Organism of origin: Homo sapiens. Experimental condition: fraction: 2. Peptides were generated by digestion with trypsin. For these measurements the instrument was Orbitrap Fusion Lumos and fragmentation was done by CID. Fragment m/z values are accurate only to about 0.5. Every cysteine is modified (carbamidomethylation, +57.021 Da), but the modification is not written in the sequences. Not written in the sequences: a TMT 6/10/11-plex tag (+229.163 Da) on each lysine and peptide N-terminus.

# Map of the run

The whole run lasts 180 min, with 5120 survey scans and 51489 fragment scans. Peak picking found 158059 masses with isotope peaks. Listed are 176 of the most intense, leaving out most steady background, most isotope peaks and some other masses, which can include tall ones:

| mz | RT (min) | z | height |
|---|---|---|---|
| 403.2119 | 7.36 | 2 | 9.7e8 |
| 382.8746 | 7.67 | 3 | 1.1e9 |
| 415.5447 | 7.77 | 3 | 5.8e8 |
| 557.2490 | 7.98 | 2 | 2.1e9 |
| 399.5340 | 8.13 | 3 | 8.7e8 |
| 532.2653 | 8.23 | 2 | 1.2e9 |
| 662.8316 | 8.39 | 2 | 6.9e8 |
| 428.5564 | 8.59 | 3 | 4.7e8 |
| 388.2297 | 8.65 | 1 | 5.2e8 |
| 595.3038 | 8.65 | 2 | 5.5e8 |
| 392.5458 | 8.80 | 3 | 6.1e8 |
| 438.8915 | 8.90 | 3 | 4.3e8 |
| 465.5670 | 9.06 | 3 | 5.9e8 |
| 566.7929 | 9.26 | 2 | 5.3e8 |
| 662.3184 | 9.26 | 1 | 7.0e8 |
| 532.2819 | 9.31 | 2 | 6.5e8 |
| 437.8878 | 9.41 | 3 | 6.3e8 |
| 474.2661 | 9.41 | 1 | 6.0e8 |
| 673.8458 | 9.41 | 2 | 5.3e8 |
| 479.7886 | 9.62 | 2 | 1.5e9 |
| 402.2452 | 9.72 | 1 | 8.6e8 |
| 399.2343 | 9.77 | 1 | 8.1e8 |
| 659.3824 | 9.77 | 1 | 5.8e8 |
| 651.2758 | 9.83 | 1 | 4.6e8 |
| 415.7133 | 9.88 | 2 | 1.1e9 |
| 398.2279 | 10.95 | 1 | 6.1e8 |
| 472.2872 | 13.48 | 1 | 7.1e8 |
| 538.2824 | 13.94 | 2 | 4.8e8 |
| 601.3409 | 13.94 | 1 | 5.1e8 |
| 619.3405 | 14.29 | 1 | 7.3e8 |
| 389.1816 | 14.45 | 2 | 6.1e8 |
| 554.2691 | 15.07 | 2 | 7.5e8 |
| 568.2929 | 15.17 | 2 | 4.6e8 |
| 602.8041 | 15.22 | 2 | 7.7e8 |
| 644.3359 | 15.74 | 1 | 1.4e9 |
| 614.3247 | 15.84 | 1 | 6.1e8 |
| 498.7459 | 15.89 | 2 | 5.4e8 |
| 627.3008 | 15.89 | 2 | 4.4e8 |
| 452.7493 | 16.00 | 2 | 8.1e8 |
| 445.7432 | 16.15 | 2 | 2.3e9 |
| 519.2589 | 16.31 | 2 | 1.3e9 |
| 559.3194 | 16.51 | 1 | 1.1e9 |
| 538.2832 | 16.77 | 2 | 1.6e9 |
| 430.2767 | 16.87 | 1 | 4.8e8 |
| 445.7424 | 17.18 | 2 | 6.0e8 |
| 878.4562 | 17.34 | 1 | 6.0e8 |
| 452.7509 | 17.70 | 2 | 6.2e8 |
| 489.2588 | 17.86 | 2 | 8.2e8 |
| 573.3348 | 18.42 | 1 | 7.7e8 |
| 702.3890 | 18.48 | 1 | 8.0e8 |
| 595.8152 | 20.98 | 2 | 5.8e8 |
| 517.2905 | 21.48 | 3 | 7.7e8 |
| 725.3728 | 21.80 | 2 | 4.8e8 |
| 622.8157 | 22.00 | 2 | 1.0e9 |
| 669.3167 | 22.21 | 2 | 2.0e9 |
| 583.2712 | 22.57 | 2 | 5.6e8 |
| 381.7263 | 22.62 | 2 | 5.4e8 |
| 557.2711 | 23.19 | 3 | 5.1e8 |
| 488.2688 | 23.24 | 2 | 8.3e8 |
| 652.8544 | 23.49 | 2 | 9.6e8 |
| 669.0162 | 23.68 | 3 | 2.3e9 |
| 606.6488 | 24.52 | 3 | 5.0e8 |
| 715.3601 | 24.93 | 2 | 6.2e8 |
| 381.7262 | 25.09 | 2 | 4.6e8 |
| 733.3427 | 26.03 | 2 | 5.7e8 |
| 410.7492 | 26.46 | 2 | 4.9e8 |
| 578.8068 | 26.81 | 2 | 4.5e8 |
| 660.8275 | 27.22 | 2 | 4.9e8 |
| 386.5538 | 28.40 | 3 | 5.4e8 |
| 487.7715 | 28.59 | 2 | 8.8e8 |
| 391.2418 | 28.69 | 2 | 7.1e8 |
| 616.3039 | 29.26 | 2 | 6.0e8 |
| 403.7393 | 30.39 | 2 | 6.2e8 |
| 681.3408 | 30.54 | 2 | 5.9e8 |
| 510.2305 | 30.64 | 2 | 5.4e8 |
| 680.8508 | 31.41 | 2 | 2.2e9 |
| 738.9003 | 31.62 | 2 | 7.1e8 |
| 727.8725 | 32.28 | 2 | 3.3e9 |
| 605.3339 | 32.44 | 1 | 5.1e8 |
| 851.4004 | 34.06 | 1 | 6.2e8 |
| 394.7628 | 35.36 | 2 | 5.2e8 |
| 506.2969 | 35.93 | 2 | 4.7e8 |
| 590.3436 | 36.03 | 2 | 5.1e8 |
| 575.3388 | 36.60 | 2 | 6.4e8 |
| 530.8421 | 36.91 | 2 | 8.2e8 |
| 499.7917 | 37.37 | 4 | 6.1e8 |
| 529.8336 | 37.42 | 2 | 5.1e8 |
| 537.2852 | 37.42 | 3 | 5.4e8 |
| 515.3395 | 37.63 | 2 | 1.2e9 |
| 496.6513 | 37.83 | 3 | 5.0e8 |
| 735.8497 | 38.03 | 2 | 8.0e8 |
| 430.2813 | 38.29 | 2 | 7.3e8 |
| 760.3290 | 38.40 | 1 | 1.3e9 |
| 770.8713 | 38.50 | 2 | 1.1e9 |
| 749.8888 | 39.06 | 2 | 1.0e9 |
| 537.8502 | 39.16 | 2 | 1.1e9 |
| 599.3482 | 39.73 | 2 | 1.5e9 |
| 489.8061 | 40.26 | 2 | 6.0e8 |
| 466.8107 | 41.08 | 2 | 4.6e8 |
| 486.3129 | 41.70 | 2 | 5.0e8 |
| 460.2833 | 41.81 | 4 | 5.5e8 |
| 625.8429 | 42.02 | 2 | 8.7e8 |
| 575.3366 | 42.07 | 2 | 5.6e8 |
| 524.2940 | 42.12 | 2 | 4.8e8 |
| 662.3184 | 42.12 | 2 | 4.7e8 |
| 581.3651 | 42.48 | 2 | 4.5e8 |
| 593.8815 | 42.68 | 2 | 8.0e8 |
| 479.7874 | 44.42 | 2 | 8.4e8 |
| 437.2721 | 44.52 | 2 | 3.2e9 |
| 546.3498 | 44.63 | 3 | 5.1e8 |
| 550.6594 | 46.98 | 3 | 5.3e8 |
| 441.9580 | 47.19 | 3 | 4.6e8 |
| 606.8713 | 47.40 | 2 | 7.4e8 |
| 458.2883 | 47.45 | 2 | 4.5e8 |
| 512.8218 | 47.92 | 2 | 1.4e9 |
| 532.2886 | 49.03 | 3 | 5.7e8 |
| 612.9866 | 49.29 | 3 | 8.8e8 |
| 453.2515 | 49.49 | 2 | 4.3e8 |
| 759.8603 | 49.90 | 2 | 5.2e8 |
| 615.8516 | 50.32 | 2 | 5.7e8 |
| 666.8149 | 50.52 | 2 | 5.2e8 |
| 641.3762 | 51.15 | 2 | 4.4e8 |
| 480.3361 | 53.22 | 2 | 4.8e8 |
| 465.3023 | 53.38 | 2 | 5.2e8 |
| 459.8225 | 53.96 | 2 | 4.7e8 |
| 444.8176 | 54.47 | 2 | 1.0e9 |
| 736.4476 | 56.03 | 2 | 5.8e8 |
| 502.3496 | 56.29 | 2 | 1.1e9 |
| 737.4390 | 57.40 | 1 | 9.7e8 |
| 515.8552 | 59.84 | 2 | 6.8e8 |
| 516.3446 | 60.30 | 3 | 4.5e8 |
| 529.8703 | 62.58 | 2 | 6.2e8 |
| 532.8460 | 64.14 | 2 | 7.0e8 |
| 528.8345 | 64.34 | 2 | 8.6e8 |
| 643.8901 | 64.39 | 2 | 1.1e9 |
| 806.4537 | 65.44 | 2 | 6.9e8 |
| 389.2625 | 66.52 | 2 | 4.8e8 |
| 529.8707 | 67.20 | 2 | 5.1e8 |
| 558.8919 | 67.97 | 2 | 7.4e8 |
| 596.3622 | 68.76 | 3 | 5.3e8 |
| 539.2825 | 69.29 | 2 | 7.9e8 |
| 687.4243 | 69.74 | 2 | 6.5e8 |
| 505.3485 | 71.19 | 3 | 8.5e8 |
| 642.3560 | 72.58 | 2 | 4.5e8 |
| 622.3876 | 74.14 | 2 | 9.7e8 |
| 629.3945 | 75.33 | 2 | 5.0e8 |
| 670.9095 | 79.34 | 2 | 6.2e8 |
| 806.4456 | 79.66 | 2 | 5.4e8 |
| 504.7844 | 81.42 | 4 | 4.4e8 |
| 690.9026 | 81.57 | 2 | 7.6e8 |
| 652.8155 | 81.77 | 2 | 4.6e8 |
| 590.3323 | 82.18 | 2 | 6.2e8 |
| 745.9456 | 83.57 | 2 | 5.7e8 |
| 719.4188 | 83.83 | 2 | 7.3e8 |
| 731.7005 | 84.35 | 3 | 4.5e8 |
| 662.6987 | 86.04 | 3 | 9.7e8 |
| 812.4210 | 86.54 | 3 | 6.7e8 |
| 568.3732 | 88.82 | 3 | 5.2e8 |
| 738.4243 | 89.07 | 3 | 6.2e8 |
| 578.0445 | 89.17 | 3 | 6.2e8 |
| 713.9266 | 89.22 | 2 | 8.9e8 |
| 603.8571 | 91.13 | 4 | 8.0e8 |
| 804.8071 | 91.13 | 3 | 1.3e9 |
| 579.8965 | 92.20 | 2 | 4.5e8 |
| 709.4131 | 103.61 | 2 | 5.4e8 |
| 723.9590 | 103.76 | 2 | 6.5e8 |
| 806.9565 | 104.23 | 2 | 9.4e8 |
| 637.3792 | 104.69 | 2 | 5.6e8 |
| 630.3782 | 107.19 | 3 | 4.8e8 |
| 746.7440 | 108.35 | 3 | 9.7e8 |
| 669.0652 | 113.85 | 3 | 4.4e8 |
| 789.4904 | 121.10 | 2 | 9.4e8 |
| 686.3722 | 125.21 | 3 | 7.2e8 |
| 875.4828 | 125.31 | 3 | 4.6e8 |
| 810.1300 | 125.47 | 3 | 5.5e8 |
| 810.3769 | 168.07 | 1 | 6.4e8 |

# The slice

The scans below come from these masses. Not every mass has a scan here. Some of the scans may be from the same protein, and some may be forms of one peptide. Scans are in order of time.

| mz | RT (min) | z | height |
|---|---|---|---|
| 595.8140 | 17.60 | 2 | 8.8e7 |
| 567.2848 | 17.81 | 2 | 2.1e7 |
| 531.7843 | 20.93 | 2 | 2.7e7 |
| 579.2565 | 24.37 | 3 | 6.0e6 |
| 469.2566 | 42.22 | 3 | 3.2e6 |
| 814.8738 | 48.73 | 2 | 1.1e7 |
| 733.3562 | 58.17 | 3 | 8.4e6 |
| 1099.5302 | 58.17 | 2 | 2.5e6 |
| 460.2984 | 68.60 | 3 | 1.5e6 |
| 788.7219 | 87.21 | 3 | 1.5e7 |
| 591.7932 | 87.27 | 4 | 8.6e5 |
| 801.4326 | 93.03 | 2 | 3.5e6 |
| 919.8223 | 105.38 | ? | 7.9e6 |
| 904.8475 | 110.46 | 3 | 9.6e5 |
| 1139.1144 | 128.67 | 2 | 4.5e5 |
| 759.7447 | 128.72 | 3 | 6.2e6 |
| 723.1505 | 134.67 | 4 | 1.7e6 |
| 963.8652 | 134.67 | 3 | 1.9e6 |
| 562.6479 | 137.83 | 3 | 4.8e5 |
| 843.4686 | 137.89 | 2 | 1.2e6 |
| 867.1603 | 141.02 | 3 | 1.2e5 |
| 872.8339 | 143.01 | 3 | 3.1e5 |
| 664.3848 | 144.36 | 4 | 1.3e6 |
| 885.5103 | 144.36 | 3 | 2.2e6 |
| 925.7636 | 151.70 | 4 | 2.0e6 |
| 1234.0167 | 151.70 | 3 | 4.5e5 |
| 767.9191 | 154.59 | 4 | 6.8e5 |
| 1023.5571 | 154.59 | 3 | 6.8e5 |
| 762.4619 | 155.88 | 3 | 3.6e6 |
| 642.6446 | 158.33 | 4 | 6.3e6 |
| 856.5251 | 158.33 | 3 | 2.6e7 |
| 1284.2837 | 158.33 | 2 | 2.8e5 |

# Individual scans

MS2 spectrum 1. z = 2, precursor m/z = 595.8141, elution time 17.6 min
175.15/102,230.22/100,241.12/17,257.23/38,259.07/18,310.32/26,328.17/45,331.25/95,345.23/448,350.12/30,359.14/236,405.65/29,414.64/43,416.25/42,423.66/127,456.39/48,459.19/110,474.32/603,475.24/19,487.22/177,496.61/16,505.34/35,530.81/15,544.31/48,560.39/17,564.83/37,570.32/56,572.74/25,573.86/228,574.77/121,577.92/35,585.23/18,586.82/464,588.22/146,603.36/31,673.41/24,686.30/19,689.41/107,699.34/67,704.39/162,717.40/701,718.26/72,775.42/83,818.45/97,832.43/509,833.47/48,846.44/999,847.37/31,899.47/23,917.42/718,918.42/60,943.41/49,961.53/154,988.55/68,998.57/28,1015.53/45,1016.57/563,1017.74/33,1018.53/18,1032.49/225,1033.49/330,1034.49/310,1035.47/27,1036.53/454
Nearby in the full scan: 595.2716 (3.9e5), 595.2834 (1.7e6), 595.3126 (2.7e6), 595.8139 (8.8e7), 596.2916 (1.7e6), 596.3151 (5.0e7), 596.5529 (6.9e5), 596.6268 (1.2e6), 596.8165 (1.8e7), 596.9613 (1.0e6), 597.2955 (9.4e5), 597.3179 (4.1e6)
Assignment: EGATEEAVR [near certain, 99%]
Protein: Methylthioribose-1-phosphate isomerase (MRI1, Q9BV20)
Peaks accounted for:
y1+	175.15
y3+	345.23
y4+	474.32
y5+	603.36
y6+	704.39
y7+	775.42
y8+	832.43
b1+	359.14
b2+	416.25
b3+	487.22
b4+	588.22
b5+	717.40
b6+	846.44
b7+	917.42
b8+	1016.57
y2-NH3+	257.23
y3-NH3+	328.17
y4-H2O+	456.39
b4-H2O+	570.32
b5-H2O+	699.34
b7-H2O+	899.47
b8-H2O+	998.57
a1+	331.25
a3+	459.19
a5+	689.41
a6+	818.45
a8+	988.55
precursor-H2O++	586.82
y4+ iso1	475.24
b5+ iso1	718.26
y8+ iso1	833.47
b6+ iso1	847.37
b7+ iso1	918.42
b8+ iso1	1017.74

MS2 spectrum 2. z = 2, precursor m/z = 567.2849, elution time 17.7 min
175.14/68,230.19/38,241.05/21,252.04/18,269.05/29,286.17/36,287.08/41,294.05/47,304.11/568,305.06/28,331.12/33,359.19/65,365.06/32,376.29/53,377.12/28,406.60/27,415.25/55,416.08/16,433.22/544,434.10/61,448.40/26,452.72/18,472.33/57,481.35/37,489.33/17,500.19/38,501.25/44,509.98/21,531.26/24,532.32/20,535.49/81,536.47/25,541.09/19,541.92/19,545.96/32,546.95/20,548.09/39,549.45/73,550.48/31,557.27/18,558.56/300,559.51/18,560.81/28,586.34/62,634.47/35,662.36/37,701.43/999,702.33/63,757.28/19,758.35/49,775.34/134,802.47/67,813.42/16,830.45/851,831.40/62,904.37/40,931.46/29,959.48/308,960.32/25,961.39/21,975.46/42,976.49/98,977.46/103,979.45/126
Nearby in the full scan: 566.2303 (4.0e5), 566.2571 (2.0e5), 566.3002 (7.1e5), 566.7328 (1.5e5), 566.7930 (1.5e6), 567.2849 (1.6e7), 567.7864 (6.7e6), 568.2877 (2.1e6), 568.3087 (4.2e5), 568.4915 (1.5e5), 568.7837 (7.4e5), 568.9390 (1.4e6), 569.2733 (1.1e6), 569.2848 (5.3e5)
Assignment: ELNDEER [near certain, 99%]
Protein: Ubiquitin conjugation factor E4 A (UBE4A, Q14139)
Peaks accounted for:
y1+	175.14
y2+	304.11
y3+	433.22
y5+	662.36
y6+	775.34
b1+	359.19
b2+	472.33
b3+	586.34
b4+	701.43
b5+	830.45
b6+	959.48
y2-H2O+	286.17
y2-NH3+	287.08
y3-H2O+	415.25
y4-NH3+	531.26
y6-NH3+	758.35
b5-NH3+	813.42
a5+	802.47
a6+	931.46
precursor-H2O++	558.56
y3-H2O+ iso1	416.08
y3+ iso1	434.10
b4+ iso1	702.33
b5+ iso1	831.40
b6+ iso1	960.32

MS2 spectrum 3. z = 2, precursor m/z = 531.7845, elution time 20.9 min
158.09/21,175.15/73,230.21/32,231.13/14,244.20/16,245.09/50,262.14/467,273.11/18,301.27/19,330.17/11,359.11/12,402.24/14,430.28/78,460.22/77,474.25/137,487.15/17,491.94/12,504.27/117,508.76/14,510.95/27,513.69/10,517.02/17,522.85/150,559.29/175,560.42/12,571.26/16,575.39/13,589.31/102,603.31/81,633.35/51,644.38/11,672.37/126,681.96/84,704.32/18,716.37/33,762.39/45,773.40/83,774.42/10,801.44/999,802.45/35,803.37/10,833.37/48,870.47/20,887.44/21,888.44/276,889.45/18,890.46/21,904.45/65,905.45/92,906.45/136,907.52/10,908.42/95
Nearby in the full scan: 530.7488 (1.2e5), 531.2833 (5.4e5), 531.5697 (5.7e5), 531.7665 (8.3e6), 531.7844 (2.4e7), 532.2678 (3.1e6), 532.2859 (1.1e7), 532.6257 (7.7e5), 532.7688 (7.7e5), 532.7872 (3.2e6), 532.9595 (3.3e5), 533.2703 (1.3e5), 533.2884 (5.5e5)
Assignment: AEEIESR [very likely, 85%]; AEELESR [long shot, 10%]
Protein: Liprin-alpha-1 (PPFIA1, Q13136) (or a close relative)
Peaks accounted for (top candidate):
y1+	175.15
y2+	262.14
y4+	504.27
y5+	633.35
y6+	762.39
b2+	430.28
b3+	559.29
b4+	672.37
b5+	801.44
b6+	888.44
y1-NH3+	158.09
y2-NH3+	245.09
a5+	773.40
precursor-H2O++	522.85
b3+ iso1	560.42
b5+ iso1	802.45
b6+ iso1	889.45

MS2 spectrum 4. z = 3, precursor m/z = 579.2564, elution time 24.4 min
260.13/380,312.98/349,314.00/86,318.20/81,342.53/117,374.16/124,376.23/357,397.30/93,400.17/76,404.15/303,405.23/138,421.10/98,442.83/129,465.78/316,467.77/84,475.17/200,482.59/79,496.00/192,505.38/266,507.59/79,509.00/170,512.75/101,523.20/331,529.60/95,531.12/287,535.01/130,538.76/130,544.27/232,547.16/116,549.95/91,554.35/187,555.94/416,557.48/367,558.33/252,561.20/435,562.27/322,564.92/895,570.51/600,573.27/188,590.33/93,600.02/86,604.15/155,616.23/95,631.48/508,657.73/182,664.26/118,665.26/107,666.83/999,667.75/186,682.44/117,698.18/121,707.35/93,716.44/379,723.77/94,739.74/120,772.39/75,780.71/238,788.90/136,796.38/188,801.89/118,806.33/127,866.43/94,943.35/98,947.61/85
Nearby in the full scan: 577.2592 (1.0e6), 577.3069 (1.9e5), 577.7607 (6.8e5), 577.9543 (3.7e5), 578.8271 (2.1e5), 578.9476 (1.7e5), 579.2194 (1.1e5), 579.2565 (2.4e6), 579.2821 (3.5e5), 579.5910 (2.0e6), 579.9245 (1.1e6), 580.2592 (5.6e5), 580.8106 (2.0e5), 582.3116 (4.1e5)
Assignment: none found

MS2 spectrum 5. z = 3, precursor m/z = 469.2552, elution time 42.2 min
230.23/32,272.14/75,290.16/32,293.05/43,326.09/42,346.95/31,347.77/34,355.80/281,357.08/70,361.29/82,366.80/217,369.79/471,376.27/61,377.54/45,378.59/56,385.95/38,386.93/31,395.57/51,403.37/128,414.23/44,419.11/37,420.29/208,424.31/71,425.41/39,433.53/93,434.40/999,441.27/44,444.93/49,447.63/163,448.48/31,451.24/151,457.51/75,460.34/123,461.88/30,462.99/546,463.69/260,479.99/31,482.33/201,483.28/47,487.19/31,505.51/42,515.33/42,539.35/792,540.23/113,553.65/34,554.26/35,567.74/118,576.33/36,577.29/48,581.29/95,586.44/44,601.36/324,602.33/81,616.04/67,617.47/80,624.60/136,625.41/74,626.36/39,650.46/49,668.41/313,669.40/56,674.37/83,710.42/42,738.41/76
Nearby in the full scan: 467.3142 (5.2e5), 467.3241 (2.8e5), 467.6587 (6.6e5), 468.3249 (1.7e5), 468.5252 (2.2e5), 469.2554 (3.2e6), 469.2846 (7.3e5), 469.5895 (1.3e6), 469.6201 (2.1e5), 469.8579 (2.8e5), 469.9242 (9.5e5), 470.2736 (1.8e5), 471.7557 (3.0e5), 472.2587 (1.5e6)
Assignment: WGQHEGPLPR [near certain, 99%]
Protein: PAN2-PAN3 deadenylation complex subunit PAN3 (PAN3, Q58A45)
Peaks accounted for:
y2+	272.14
y4+	482.33
y5+	539.35
y6+	668.41
y7++	403.37
b3+	601.36
b4+	738.41
b4++	369.79
b5++	434.40
b6++	462.99
b8++	567.74
y4+ iso1	483.28
y5+ iso1	540.23
b3+ iso1	602.33
y6+ iso1	669.40

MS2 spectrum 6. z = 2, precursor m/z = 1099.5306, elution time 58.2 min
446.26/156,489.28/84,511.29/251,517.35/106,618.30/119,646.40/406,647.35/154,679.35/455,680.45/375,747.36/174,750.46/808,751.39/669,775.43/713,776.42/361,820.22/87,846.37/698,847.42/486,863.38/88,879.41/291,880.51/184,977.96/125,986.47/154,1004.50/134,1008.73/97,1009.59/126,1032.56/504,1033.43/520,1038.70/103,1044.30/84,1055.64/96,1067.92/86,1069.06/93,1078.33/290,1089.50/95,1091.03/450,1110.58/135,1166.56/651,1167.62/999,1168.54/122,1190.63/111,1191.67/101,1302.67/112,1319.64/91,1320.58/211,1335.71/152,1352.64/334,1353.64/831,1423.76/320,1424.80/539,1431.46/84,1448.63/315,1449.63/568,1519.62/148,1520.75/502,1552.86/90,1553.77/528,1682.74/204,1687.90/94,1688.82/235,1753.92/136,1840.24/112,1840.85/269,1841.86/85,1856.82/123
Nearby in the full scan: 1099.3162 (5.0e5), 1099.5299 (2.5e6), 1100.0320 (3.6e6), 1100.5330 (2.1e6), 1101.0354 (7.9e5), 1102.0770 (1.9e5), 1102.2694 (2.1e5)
Assignment: ESAEEAWGTEEAPAPAPAR [near certain, 99%]
Protein: Biogenesis of lysosome-related organelles complex 1 subunit 3 (BLOC1S3, Q6QNY0)
Peaks accounted for:
y5+	511.29
y7+	679.35
y8+	750.46
y9+	879.41
y12+	1166.56
y13+	1352.64
y14+	1423.76
y15+	1552.86
b2+	446.26
b3+	517.35
b4+	646.40
b5+	775.43
b6+	846.37
b7+	1032.56
b8+	1089.50
b9+	1190.63
b10+	1319.64
b11+	1448.63
b12+	1519.62
b14+	1687.90
y13-NH3+	1335.71
a3+	489.28
a4+	618.30
a5+	747.36
a7+	1004.50
b4+ iso1	647.35
b5+ iso1	776.42
b6+ iso1	847.42
y9+ iso1	880.51
b9+ iso1	1191.67

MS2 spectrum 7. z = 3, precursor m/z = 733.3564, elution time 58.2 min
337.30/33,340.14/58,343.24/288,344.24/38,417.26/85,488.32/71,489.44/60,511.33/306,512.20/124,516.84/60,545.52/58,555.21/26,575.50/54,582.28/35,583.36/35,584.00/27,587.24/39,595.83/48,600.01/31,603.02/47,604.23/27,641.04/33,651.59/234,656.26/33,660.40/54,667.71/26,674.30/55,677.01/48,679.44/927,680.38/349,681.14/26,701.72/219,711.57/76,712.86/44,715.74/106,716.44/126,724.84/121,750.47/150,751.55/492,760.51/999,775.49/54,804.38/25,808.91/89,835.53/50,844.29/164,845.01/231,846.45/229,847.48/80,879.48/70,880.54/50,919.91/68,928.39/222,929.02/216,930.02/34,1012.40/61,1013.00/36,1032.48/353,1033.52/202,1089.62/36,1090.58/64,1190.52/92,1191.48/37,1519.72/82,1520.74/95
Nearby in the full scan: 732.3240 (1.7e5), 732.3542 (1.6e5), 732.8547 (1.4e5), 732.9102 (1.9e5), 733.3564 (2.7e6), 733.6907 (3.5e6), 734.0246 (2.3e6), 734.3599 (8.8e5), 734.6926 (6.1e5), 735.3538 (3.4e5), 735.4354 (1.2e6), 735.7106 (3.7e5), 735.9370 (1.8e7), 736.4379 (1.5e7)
Same neutral mass as scan 6, in a different charge state and at about the same time. Recurring here: that scan's b7+, b8+, b9+, b12+, y5+, y7+, y8+ and y9+.
Assignment: ESAEEAWGTEEAPAPAPAR [near certain, 99%]
Protein: Biogenesis of lysosome-related organelles complex 1 subunit 3 (BLOC1S3, Q6QNY0)
Peaks accounted for:
y3+	343.24
y5+	511.33
y6+	582.28
y7+	679.44
y8+	750.47
y9+	879.48
y12++	584.00
y13++	677.01
b5+	775.49
b6+	846.45
b7+	1032.48
b8+	1089.62
b9+	1190.52
b9++	595.83
b10++	660.40
b11++	724.84
b12+	1519.72
b12++	760.51
b13++	808.91
b14++	844.29
b16++	928.39
b10-H2O++	651.59
b11-H2O++	715.74
b12-H2O++	751.55
b14-H2O++	835.53
y5+ iso1	512.20
y7+ iso1	680.38
b6+ iso1	847.48
y9+ iso1	880.54
b7+ iso1	1033.52
b9+ iso1	1191.48
b12+ iso1	1520.74

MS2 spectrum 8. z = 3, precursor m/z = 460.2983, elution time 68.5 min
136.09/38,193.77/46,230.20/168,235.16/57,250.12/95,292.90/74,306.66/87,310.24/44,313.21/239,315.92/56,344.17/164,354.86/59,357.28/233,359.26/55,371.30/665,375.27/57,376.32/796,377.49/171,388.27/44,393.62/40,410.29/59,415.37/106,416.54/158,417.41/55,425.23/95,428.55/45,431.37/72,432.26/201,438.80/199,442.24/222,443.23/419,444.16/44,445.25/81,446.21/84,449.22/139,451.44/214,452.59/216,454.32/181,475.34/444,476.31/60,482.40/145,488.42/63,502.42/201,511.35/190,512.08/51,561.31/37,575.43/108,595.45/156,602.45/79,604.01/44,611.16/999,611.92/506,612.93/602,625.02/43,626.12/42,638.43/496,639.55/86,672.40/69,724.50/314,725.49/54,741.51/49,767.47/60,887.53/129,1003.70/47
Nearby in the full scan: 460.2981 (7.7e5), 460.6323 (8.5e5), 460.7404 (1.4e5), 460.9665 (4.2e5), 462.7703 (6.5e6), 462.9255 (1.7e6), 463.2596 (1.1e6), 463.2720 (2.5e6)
Assignment: RLLEYVK [near certain, 99%]
Protein: General transcription and DNA repair factor IIH helicase subunit XPD (ERCC2, P18074)
Peaks accounted for:
y1+	376.32
y2+	475.34
y3+	638.43
y4+	767.47
b1++	193.77
b2++	250.12
b3++	306.66
b4+	741.51
b4++	371.30
b6+	1003.70
b6++	502.42
y1-NH3+	359.26
b2-NH3+	482.40
b3-NH3+	595.45
precursor-H2O+++	454.32
imm(Y)	136.09
y1+ iso1	377.49
y2+ iso1	476.31
y3+ iso1	639.55

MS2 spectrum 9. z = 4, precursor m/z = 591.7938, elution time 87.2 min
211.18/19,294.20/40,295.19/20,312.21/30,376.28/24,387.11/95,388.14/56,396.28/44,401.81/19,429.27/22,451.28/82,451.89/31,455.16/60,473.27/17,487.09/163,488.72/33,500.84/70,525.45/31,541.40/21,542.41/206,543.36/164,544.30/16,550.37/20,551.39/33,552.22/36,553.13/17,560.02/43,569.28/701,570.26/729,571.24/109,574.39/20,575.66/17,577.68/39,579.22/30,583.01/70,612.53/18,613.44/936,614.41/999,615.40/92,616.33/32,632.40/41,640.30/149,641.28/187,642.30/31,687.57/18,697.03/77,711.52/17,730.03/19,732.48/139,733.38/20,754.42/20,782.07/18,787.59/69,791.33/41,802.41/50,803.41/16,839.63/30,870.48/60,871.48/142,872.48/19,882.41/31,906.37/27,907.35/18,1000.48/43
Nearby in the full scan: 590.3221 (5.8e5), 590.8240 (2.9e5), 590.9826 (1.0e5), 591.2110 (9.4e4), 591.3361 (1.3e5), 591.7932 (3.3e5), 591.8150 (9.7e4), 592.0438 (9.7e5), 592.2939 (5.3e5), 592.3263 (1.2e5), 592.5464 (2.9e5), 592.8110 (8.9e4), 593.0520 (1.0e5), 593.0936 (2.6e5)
Assignment: SWLADVAEKDPDEDCR [very likely, 90%]
Protein: Telomere length regulation protein TEL2 homolog (TELO2, Q9Y4R8)
Peaks accounted for:
y4+	579.22
y6+	791.33
y6++	396.28
y7+	906.37
y8++	632.40
y9++	697.03
y10++	732.48
y12++	839.63
b5+	802.41
b6++	451.28
b8++	551.39
b10++	787.59
b8-H2O++	542.41
b5+ iso1	803.41
y7+ iso1	907.35

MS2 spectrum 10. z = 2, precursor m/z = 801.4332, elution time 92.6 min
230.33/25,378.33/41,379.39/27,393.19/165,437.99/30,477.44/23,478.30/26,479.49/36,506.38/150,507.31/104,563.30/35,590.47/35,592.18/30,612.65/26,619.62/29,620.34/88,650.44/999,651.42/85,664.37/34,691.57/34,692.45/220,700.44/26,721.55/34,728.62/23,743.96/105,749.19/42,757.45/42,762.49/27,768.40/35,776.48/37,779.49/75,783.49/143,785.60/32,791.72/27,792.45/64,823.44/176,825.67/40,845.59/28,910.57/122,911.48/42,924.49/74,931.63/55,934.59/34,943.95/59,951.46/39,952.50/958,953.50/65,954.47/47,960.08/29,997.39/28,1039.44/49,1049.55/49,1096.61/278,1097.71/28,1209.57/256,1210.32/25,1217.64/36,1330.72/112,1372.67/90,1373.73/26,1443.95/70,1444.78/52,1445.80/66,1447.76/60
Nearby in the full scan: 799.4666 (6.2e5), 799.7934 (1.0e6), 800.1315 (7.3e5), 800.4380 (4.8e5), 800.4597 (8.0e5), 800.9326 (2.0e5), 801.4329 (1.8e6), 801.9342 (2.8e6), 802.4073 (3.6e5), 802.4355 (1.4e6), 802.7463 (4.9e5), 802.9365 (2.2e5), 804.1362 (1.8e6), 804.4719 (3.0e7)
Assignment: YLGEMEPPALPR [near certain, 99%]
Protein: Telomere length regulation protein TEL2 homolog (TELO2, Q9Y4R8)
Peaks accounted for:
y6+	650.44
y7+	779.49
y8+	910.57
y10+	1096.61
y11+	1209.57
b1+	393.19
b2+	506.38
b3+	563.30
b4+	692.45
b5+	823.44
b6+	952.50
b7+	1049.55
b9+	1217.64
b10+	1330.72
y7-NH3+	762.49
b6-H2O+	934.59
a2+	478.30
a4+	664.37
a6+	924.49
precursor-H2O++	792.45
y6+ iso1	651.42
y8+ iso1	911.48
b6+ iso1	953.50
y10+ iso1	1097.71

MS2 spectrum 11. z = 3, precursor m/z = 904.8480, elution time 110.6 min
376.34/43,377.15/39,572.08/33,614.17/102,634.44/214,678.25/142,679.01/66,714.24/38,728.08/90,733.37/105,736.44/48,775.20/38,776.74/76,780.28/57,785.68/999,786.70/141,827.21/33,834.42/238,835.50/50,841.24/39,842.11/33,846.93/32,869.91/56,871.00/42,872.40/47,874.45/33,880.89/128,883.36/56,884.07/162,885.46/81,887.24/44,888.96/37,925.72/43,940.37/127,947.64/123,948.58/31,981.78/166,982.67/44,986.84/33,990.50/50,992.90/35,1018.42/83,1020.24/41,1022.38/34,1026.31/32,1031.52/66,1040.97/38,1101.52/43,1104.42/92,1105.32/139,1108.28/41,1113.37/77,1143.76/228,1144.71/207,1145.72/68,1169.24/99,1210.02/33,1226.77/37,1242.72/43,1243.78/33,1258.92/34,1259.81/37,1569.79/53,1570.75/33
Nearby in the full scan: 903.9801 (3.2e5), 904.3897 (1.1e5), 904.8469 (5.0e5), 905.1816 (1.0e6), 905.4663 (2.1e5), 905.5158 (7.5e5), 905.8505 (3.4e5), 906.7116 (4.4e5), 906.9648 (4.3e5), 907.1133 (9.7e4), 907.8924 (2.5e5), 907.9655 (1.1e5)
Assignment: EKYYAIEVDPVLTVEEK [near certain, 99%]
Protein: Cytosolic 5'-nucleotidase 3A (NT5C3A, Q9H0P0)
Peaks accounted for:
y1+	376.34
y3+	634.44
y4+	733.37
y5+	834.42
y6+	947.64
y8+	1143.76
b6+	1226.77
b6++	614.17
b7++	678.25
b8++	728.08
b9+	1569.79
b12++	940.37
b15++	1104.42
b16++	1169.24
b13-H2O++	981.78
b9++ or y16+++	785.68
y5+ iso1	835.50
y6+ iso1	948.58
y8+ iso1	1144.71
b9+ iso1	1570.75

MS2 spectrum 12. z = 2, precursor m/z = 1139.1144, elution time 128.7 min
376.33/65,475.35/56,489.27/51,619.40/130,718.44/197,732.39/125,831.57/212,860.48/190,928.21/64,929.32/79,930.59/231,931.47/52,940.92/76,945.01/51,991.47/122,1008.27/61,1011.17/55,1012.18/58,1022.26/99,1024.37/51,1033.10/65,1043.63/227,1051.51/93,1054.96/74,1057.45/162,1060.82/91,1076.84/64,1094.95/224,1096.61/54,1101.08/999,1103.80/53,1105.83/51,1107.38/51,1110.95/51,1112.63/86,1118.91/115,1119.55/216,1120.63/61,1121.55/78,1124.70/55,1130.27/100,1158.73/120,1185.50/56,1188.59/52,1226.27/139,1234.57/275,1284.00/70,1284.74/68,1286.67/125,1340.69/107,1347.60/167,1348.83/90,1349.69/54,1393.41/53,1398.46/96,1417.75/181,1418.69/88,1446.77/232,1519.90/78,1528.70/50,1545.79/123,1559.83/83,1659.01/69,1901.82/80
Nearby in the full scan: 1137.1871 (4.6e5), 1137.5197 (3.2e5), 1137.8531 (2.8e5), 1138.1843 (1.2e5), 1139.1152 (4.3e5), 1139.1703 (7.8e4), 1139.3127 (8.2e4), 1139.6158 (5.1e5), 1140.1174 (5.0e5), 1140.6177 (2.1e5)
Assignment: EEMLQMQDIVLNEVK [near certain, 99%]
Protein: DNA polymerase beta (POLB, P06746)
Peaks accounted for:
y1+	376.33
y2+	475.35
y4+	718.44
y5+	831.57
y6+	930.59
y7+	1043.63
y8+	1158.73
y9+	1286.67
y10+	1417.75
y11+	1545.79
y12+	1659.01
b3+	619.40
b4+	732.39
b5+	860.48
b6+	991.47
b7+	1119.55
b8+	1234.57
b9+	1347.60
b10+	1446.77
b11+	1559.83
b14+	1901.82
precursor-H2O++	1130.27
y6+ iso1	931.47
b7+ iso1	1120.63
y10+ iso1	1418.69

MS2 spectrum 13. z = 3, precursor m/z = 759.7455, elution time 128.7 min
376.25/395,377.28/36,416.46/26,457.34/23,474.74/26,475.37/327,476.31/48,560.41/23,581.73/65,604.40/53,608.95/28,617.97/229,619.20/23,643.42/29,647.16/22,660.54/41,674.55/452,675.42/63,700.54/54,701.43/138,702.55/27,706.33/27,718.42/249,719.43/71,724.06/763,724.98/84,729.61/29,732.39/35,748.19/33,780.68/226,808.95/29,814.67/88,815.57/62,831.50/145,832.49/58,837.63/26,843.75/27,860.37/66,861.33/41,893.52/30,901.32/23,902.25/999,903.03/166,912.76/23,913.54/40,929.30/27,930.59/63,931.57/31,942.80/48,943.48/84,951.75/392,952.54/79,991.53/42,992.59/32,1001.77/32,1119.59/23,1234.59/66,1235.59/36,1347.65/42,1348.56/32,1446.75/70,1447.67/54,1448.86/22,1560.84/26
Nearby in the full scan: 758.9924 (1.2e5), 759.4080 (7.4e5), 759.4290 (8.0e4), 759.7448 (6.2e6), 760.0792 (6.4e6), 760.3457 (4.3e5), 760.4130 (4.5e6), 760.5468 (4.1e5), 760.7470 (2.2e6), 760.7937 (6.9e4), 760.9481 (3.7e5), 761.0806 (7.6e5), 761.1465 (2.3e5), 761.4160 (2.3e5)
The same neutral mass as scan 12, at another charge and at about the same time. Shared peaks include scan 12's b8+, b9+, b10+, y1+, y2+, y4+, y5+ and y6+.
Assignment: EEMLQMQDIVLNEVK [near certain, 99%]
Protein: DNA polymerase beta (POLB, P06746)
Peaks accounted for:
y1+	376.25
y2+	475.37
y3+	604.40
y4+	718.42
y5+	831.50
y6+	930.59
b4+	732.39
b5+	860.37
b6+	991.53
b7+	1119.59
b7++	560.41
b8+	1234.59
b8++	617.97
b9+	1347.65
b9++	674.55
b10+	1446.75
b10++	724.06
b11++	780.68
b13++	902.25
b14++	951.75
y2-H2O+	457.34
y4-NH3+	701.43
y6-NH3+	913.54
y1+ iso1	377.28
y2+ iso1	476.31
y4-NH3+ iso1	702.55
y4+ iso1	719.43
b5+ iso1	861.33
y6+ iso1	931.57
b6+ iso1	992.59
b8+ iso1	1235.59
b9+ iso1	1348.56
b10+ iso1	1447.67

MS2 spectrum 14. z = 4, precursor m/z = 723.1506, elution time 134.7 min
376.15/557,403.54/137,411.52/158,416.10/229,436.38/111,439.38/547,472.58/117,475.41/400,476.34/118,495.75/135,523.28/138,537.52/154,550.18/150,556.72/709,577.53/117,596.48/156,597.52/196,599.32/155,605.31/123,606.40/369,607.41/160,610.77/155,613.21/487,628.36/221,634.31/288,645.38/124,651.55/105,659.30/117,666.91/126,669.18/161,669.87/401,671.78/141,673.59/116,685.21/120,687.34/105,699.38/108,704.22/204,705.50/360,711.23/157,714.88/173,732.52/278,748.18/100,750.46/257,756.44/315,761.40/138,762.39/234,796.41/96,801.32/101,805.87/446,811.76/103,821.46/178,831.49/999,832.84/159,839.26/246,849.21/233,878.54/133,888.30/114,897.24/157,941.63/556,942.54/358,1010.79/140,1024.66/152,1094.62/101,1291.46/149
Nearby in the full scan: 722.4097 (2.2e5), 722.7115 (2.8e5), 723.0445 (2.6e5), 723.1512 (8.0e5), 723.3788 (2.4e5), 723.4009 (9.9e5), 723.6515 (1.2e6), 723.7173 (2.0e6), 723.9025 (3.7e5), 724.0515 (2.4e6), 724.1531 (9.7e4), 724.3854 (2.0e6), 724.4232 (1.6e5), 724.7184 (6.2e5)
Assignment: VVSPGIDLSGLTLQSNAPSSMMVK [very likely, 90%]
Protein: Mothers against decapentaplegic homolog 4 (SMAD4, Q13485)
Peaks accounted for:
y1+	376.15
y2+	475.41
y3+	606.40
y9++	597.52
y12++	761.40
b8+	1010.79
b12++	685.21
b14++	805.87
b15++	849.21
b17++	941.63
y15++ or b16-H2O++	897.24
y2+ iso1	476.34
y3+ iso1	607.41

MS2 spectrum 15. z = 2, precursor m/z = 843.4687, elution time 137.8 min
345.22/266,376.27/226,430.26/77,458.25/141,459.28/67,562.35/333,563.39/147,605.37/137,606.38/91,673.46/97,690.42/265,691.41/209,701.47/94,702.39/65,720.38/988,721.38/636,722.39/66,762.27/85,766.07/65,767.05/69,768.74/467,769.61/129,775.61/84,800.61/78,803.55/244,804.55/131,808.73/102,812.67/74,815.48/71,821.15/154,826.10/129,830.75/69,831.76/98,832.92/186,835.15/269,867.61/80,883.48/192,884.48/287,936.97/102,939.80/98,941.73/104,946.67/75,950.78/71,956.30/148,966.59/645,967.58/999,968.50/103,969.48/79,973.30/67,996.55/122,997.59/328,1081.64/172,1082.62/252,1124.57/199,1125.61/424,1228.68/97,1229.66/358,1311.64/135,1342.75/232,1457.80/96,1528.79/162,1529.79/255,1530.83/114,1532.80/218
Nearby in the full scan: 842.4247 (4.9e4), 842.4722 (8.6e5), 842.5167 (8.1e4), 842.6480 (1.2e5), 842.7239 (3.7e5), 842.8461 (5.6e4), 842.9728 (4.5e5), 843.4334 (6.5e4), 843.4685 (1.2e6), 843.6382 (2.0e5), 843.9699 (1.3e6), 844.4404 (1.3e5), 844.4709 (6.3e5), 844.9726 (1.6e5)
Assignment: DIFDYIQWK [near certain, 99%]
Protein: DNA polymerase beta (POLB, P06746)
Peaks accounted for:
y1+	376.27
y2+	562.35
y3+	690.42
y4+	803.55
y5+	966.59
y6+	1081.64
y7+	1228.68
b1+	345.22
b2+	458.25
b3+	605.37
b4+	720.38
b5+	883.48
b6+	996.55
b7+	1124.57
y3-NH3+	673.46
a2+	430.26
y2+ iso1	563.39
y4+ iso1	804.55

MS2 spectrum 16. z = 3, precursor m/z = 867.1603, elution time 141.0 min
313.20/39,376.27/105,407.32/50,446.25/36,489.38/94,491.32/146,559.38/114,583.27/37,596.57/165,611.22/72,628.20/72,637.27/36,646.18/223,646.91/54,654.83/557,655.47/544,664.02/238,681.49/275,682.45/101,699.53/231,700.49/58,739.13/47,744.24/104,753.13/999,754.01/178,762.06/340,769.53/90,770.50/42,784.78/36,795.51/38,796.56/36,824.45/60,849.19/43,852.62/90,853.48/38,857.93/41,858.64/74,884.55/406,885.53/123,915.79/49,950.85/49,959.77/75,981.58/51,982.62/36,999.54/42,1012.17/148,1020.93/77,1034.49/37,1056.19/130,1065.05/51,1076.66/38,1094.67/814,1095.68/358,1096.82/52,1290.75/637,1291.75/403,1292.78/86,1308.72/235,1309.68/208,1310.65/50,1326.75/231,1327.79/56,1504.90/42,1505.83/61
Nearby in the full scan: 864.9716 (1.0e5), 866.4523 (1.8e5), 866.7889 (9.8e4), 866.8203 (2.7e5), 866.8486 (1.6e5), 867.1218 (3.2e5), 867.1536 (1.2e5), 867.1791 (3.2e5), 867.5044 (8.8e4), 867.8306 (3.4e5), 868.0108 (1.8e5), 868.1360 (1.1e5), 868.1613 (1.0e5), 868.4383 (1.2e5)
Assignment: not identified

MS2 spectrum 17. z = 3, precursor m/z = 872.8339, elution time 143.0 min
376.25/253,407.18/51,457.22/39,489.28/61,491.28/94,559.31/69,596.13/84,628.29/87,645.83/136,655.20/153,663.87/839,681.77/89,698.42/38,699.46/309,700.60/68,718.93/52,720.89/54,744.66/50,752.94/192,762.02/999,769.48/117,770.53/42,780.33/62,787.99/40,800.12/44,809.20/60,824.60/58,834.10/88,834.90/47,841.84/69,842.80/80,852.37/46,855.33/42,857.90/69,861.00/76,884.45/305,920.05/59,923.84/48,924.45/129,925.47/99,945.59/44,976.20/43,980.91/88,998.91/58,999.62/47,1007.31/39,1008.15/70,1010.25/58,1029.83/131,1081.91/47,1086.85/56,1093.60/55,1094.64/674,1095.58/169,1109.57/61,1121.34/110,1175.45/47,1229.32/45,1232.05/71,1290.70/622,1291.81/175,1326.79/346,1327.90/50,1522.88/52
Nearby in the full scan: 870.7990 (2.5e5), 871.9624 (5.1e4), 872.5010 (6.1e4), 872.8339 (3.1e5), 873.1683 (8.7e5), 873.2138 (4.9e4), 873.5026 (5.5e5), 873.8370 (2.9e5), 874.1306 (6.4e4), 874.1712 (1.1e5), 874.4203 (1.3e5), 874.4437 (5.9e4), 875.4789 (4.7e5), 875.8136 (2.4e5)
Assignment: SELPLDPLPVPTEEGNPLLK [near certain, 99%]
Protein: Neutral amino acid transporter B(0) (SLC1A5, Q15758)
Peaks accounted for:
y1+	376.25
y2+	489.28
y4+	699.46
y7+	999.62
y10+	1326.79
y10++	663.87
y12+	1522.88
y12++	762.02
y15++	924.45
y16++	980.91
y17++	1029.83
b3+	559.31
b5+	769.48
b6+	884.45
b8+	1094.64
b10+	1290.70
b10++	645.83
b17++	1008.15
b19++	1121.34
y12-H2O++	752.94
a4+	628.29
b7++ or y7-H2O++	491.28
y10-H2O++ or y10-NH3++	655.20
y4+ iso1	700.60
b5+ iso1	770.53
b8+ iso1	1095.58
b10+ iso1	1291.81
y10+ iso1	1327.90

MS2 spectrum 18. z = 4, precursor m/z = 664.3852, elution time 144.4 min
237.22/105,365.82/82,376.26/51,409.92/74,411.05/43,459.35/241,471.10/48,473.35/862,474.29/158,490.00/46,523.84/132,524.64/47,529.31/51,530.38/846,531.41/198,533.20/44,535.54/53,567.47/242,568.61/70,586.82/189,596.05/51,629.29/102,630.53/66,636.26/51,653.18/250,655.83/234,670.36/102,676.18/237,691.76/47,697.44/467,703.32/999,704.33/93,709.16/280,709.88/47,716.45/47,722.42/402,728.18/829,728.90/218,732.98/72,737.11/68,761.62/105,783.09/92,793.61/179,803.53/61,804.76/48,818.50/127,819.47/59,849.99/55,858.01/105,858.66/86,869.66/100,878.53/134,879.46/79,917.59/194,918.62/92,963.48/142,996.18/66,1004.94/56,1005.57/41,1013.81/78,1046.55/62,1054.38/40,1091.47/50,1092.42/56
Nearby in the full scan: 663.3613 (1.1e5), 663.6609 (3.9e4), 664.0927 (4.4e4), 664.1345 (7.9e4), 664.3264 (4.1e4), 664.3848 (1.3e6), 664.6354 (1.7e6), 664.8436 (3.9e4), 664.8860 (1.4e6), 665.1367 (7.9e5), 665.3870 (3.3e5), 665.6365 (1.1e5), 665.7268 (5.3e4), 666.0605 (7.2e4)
Assignment: LFSQLVESGNPALEPLTVGPK [near certain, 99%]
Protein: Gametogenetin-binding protein 2 (GGNBP2, Q9H3C7)
Peaks accounted for:
y1+	376.26
y2+	473.35
y2++	237.22
y3+	530.38
y4+	629.29
y5++	365.82
y8++	535.54
y11++	676.18
y12++	732.98
y13++	761.62
y15++	869.66
b5+	818.50
b6+	917.59
b6++	459.35
b7+	1046.55
b8++	567.47
b10++	653.18
b12++	737.11
b13++	793.61
b14++	858.01
b16++	963.48
b17++	1013.81
b12-H2O++	728.18
y2+ iso1	474.29
y3+ iso1	531.41
b5+ iso1	819.47
b6+ iso1	918.62

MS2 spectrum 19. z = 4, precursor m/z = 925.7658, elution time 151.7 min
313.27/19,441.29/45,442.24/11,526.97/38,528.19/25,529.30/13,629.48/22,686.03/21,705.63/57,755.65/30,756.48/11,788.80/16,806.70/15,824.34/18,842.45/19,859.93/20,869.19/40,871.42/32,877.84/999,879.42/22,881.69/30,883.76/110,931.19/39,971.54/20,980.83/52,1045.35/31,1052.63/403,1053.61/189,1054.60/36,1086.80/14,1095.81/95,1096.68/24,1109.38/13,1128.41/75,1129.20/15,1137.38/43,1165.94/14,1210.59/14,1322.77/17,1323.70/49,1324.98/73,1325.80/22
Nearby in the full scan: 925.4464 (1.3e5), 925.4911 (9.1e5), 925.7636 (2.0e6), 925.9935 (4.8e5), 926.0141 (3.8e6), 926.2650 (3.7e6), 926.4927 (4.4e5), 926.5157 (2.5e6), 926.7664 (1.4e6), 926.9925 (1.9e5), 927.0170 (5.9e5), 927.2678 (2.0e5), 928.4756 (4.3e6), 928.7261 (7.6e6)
Assignment: LQGNSEITQGILDYVVETTKPISPANQGIR [very likely, 90%]
Protein: Krev interaction trapped protein 1 (KRIT1, O00522)
Peaks accounted for:
y10+	1052.63
y10++	526.97
y11++	705.63
b7+	971.54
b15++	931.19
b16++	980.83
b17++	1045.35
b18++	1095.81
b20++	1324.98
b20+++	883.76
y10+ iso1	1053.61

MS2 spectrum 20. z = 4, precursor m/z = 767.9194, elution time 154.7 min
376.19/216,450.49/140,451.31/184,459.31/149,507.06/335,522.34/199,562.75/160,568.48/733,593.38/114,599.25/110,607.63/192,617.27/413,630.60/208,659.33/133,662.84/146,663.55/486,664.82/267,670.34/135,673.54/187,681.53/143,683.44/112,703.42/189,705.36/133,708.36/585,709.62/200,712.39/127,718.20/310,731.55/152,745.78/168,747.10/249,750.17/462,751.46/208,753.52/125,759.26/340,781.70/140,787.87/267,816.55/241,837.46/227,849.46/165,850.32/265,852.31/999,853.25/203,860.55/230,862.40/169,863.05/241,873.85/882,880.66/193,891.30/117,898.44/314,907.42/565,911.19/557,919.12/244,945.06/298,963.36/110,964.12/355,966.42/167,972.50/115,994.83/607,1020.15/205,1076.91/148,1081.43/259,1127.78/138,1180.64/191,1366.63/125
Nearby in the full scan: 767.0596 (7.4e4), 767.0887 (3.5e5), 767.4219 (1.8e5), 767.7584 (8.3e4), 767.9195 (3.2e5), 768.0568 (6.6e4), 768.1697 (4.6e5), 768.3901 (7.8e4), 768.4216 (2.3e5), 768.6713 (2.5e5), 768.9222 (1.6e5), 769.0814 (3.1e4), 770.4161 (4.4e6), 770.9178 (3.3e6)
Assignment: VLFNITLDSIKGEVDEEDAALYR [near certain, 99%]
Protein: Chaperone Ric-8A (RIC8A, Q9NPQ8)
Peaks accounted for:
y3+	451.31
y4+	522.34
y5+	593.38
y6+	708.36
y7+	837.46
y8+	966.42
y9+	1081.43
y10+	1180.64
y12+	1366.63
y13++	862.40
y14++	919.12
y16++	1020.15
y17++	1076.91
y17+++	718.20
b4+	703.42
b5+	816.55
b11++	852.31
b12++	880.66
b13++	945.06
b14++	994.83

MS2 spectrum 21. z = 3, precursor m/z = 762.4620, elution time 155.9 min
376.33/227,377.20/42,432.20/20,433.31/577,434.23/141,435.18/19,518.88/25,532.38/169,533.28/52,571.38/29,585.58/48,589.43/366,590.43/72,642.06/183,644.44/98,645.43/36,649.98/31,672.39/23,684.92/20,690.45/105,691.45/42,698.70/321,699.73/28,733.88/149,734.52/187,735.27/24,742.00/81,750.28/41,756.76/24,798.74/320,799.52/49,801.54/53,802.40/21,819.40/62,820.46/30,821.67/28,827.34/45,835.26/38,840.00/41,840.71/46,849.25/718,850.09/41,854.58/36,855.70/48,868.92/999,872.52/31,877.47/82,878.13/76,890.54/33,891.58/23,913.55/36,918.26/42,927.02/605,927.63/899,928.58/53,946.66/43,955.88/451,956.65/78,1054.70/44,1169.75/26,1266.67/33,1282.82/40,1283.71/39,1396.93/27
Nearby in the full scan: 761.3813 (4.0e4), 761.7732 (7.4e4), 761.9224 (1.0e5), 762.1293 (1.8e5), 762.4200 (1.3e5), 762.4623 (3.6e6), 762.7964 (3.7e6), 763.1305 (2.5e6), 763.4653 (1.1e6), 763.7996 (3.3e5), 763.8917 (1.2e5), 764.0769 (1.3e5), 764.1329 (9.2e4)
Assignment: LSTLPITVDILAETGVGK [near certain, 99%]
Protein: Elongin-A (ELOA, Q14241)
Peaks accounted for:
y1+	376.33
y2+	433.31
y3+	532.38
y4+	589.43
y5+	690.45
y6+	819.40
y7+	890.54
b4+	644.44
b6+	854.58
b8+	1054.70
b9+	1169.75
b10+	1282.82
b10++	642.06
b11++	698.70
b12++	733.88
b13++	798.74
b14++	849.25
b15++	877.47
b16++	927.02
b17++	955.88
y4-H2O+	571.38
y5-H2O+	672.39
y6-H2O+	801.54
y7-H2O+	872.52
b14-H2O++	840.00
b17-H2O++	946.66
y1+ iso1	377.20
y2+ iso1	434.23
y3+ iso1	533.28
y4+ iso1	590.43
b4+ iso1	645.43
y5+ iso1	691.45
y6-H2O+ iso1	802.40
y6+ iso1	820.46
y7+ iso1	891.58
b10+ iso1	1283.71

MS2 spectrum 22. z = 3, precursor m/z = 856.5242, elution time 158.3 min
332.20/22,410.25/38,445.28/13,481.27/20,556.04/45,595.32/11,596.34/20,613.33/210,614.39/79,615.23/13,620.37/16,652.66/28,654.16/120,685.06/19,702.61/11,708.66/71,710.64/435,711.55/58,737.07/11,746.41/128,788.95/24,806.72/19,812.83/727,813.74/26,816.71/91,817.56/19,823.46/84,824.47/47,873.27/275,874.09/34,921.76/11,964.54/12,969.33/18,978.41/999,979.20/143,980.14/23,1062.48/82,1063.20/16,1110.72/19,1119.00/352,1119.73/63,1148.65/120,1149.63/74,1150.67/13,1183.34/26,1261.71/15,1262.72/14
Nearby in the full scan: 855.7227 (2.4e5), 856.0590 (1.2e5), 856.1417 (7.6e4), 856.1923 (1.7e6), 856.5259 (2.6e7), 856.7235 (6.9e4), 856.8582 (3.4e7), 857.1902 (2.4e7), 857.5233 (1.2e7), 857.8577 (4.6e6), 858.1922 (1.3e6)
Assignment: KVPDVLPVLPDLPLPAIQAN [very likely, 90%]
Protein: Elongin-A (ELOA, Q14241)
Peaks accounted for:
y3+	332.20
y6+	613.33
y8+	823.46
y11+	1148.65
y12+	1261.71
b6++	556.04
b8++	654.16
b9++	710.64
b11++	816.71
b12++	873.27
b14++	978.41
b16++	1062.48
b17++	1119.00
y6+ iso1	614.39
y8+ iso1	824.47
y11+ iso1	1149.63
y12+ iso1	1262.72

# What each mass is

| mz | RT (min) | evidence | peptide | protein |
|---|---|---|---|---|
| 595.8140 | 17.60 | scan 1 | EGATEEAVR | MRI1 |
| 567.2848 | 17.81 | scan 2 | ELNDEER | UBE4A |
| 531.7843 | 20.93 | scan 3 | AEEIESR | PPFIA1 (or a close relative) |
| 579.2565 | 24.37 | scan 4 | unknown | - |
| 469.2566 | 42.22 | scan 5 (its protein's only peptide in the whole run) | WGQHEGPLPR | PAN3 (rests on one peptide) |
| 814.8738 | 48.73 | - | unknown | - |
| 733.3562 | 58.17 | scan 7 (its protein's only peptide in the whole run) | ESAEEAWGTEEAPAPAPAR | BLOC1S3 (rests on one peptide) |
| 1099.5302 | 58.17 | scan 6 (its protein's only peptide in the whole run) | ESAEEAWGTEEAPAPAPAR | BLOC1S3 (rests on one peptide) |
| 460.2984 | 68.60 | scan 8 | RLLEYVK | ERCC2 |
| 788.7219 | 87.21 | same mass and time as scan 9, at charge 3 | SWLADVAEKDPDEDCR | TELO2 |
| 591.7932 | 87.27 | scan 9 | SWLADVAEKDPDEDCR | TELO2 |
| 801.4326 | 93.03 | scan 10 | YLGEMEPPALPR | TELO2 |
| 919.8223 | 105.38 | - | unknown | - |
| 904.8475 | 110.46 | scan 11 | EKYYAIEVDPVLTVEEK | NT5C3A |
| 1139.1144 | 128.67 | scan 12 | EEMLQMQDIVLNEVK | POLB |
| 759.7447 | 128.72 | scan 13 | EEMLQMQDIVLNEVK | POLB |
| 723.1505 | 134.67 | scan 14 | VVSPGIDLSGLTLQSNAPSSMMVK | SMAD4 |
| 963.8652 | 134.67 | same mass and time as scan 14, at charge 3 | VVSPGIDLSGLTLQSNAPSSMMVK | SMAD4 |
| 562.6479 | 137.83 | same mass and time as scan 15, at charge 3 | DIFDYIQWK | POLB |
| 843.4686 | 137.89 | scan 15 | DIFDYIQWK | POLB |
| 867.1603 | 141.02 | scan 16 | unknown | - |
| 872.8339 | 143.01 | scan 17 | SELPLDPLPVPTEEGNPLLK | SLC1A5 |
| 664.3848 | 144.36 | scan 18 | LFSQLVESGNPALEPLTVGPK | GGNBP2 |
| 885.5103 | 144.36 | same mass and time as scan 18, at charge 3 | LFSQLVESGNPALEPLTVGPK | GGNBP2 |
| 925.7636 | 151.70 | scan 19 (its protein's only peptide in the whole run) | LQGNSEITQGILDYVVETTKPISPANQGIR | KRIT1 (rests on one peptide) |
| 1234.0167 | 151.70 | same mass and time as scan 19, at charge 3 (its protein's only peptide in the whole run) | LQGNSEITQGILDYVVETTKPISPANQGIR | KRIT1 (rests on one peptide) |
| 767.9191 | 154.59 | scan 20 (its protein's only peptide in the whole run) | VLFNITLDSIKGEVDEEDAALYR | RIC8A (rests on one peptide) |
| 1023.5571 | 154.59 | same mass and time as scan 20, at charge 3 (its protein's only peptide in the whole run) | VLFNITLDSIKGEVDEEDAALYR | RIC8A (rests on one peptide) |
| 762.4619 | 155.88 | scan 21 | LSTLPITVDILAETGVGK | ELOA |
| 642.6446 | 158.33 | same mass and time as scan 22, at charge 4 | KVPDVLPVLPDLPLPAIQAN | ELOA |
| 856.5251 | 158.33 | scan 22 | KVPDVLPVLPDLPLPAIQAN | ELOA |
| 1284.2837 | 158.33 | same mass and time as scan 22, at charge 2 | KVPDVLPVLPDLPLPAIQAN | ELOA |

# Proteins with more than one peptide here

- Scans 9 and 10: 2 peptides of Telomere length regulation protein TEL2 homolog (TELO2, Q9Y4R8). These scans cover residues 38-49 and 799-814 of its 837 residues.
- Scans 12, 13 and 15: 2 peptides of DNA polymerase beta (POLB, P06746). These scans cover residues 153-167 and 318-326 of its 335 residues.
- Scans 21 and 22: 2 peptides of Elongin-A (ELOA, Q14241). These scans cover residues 33-50 and 475-494 of its 772 residues.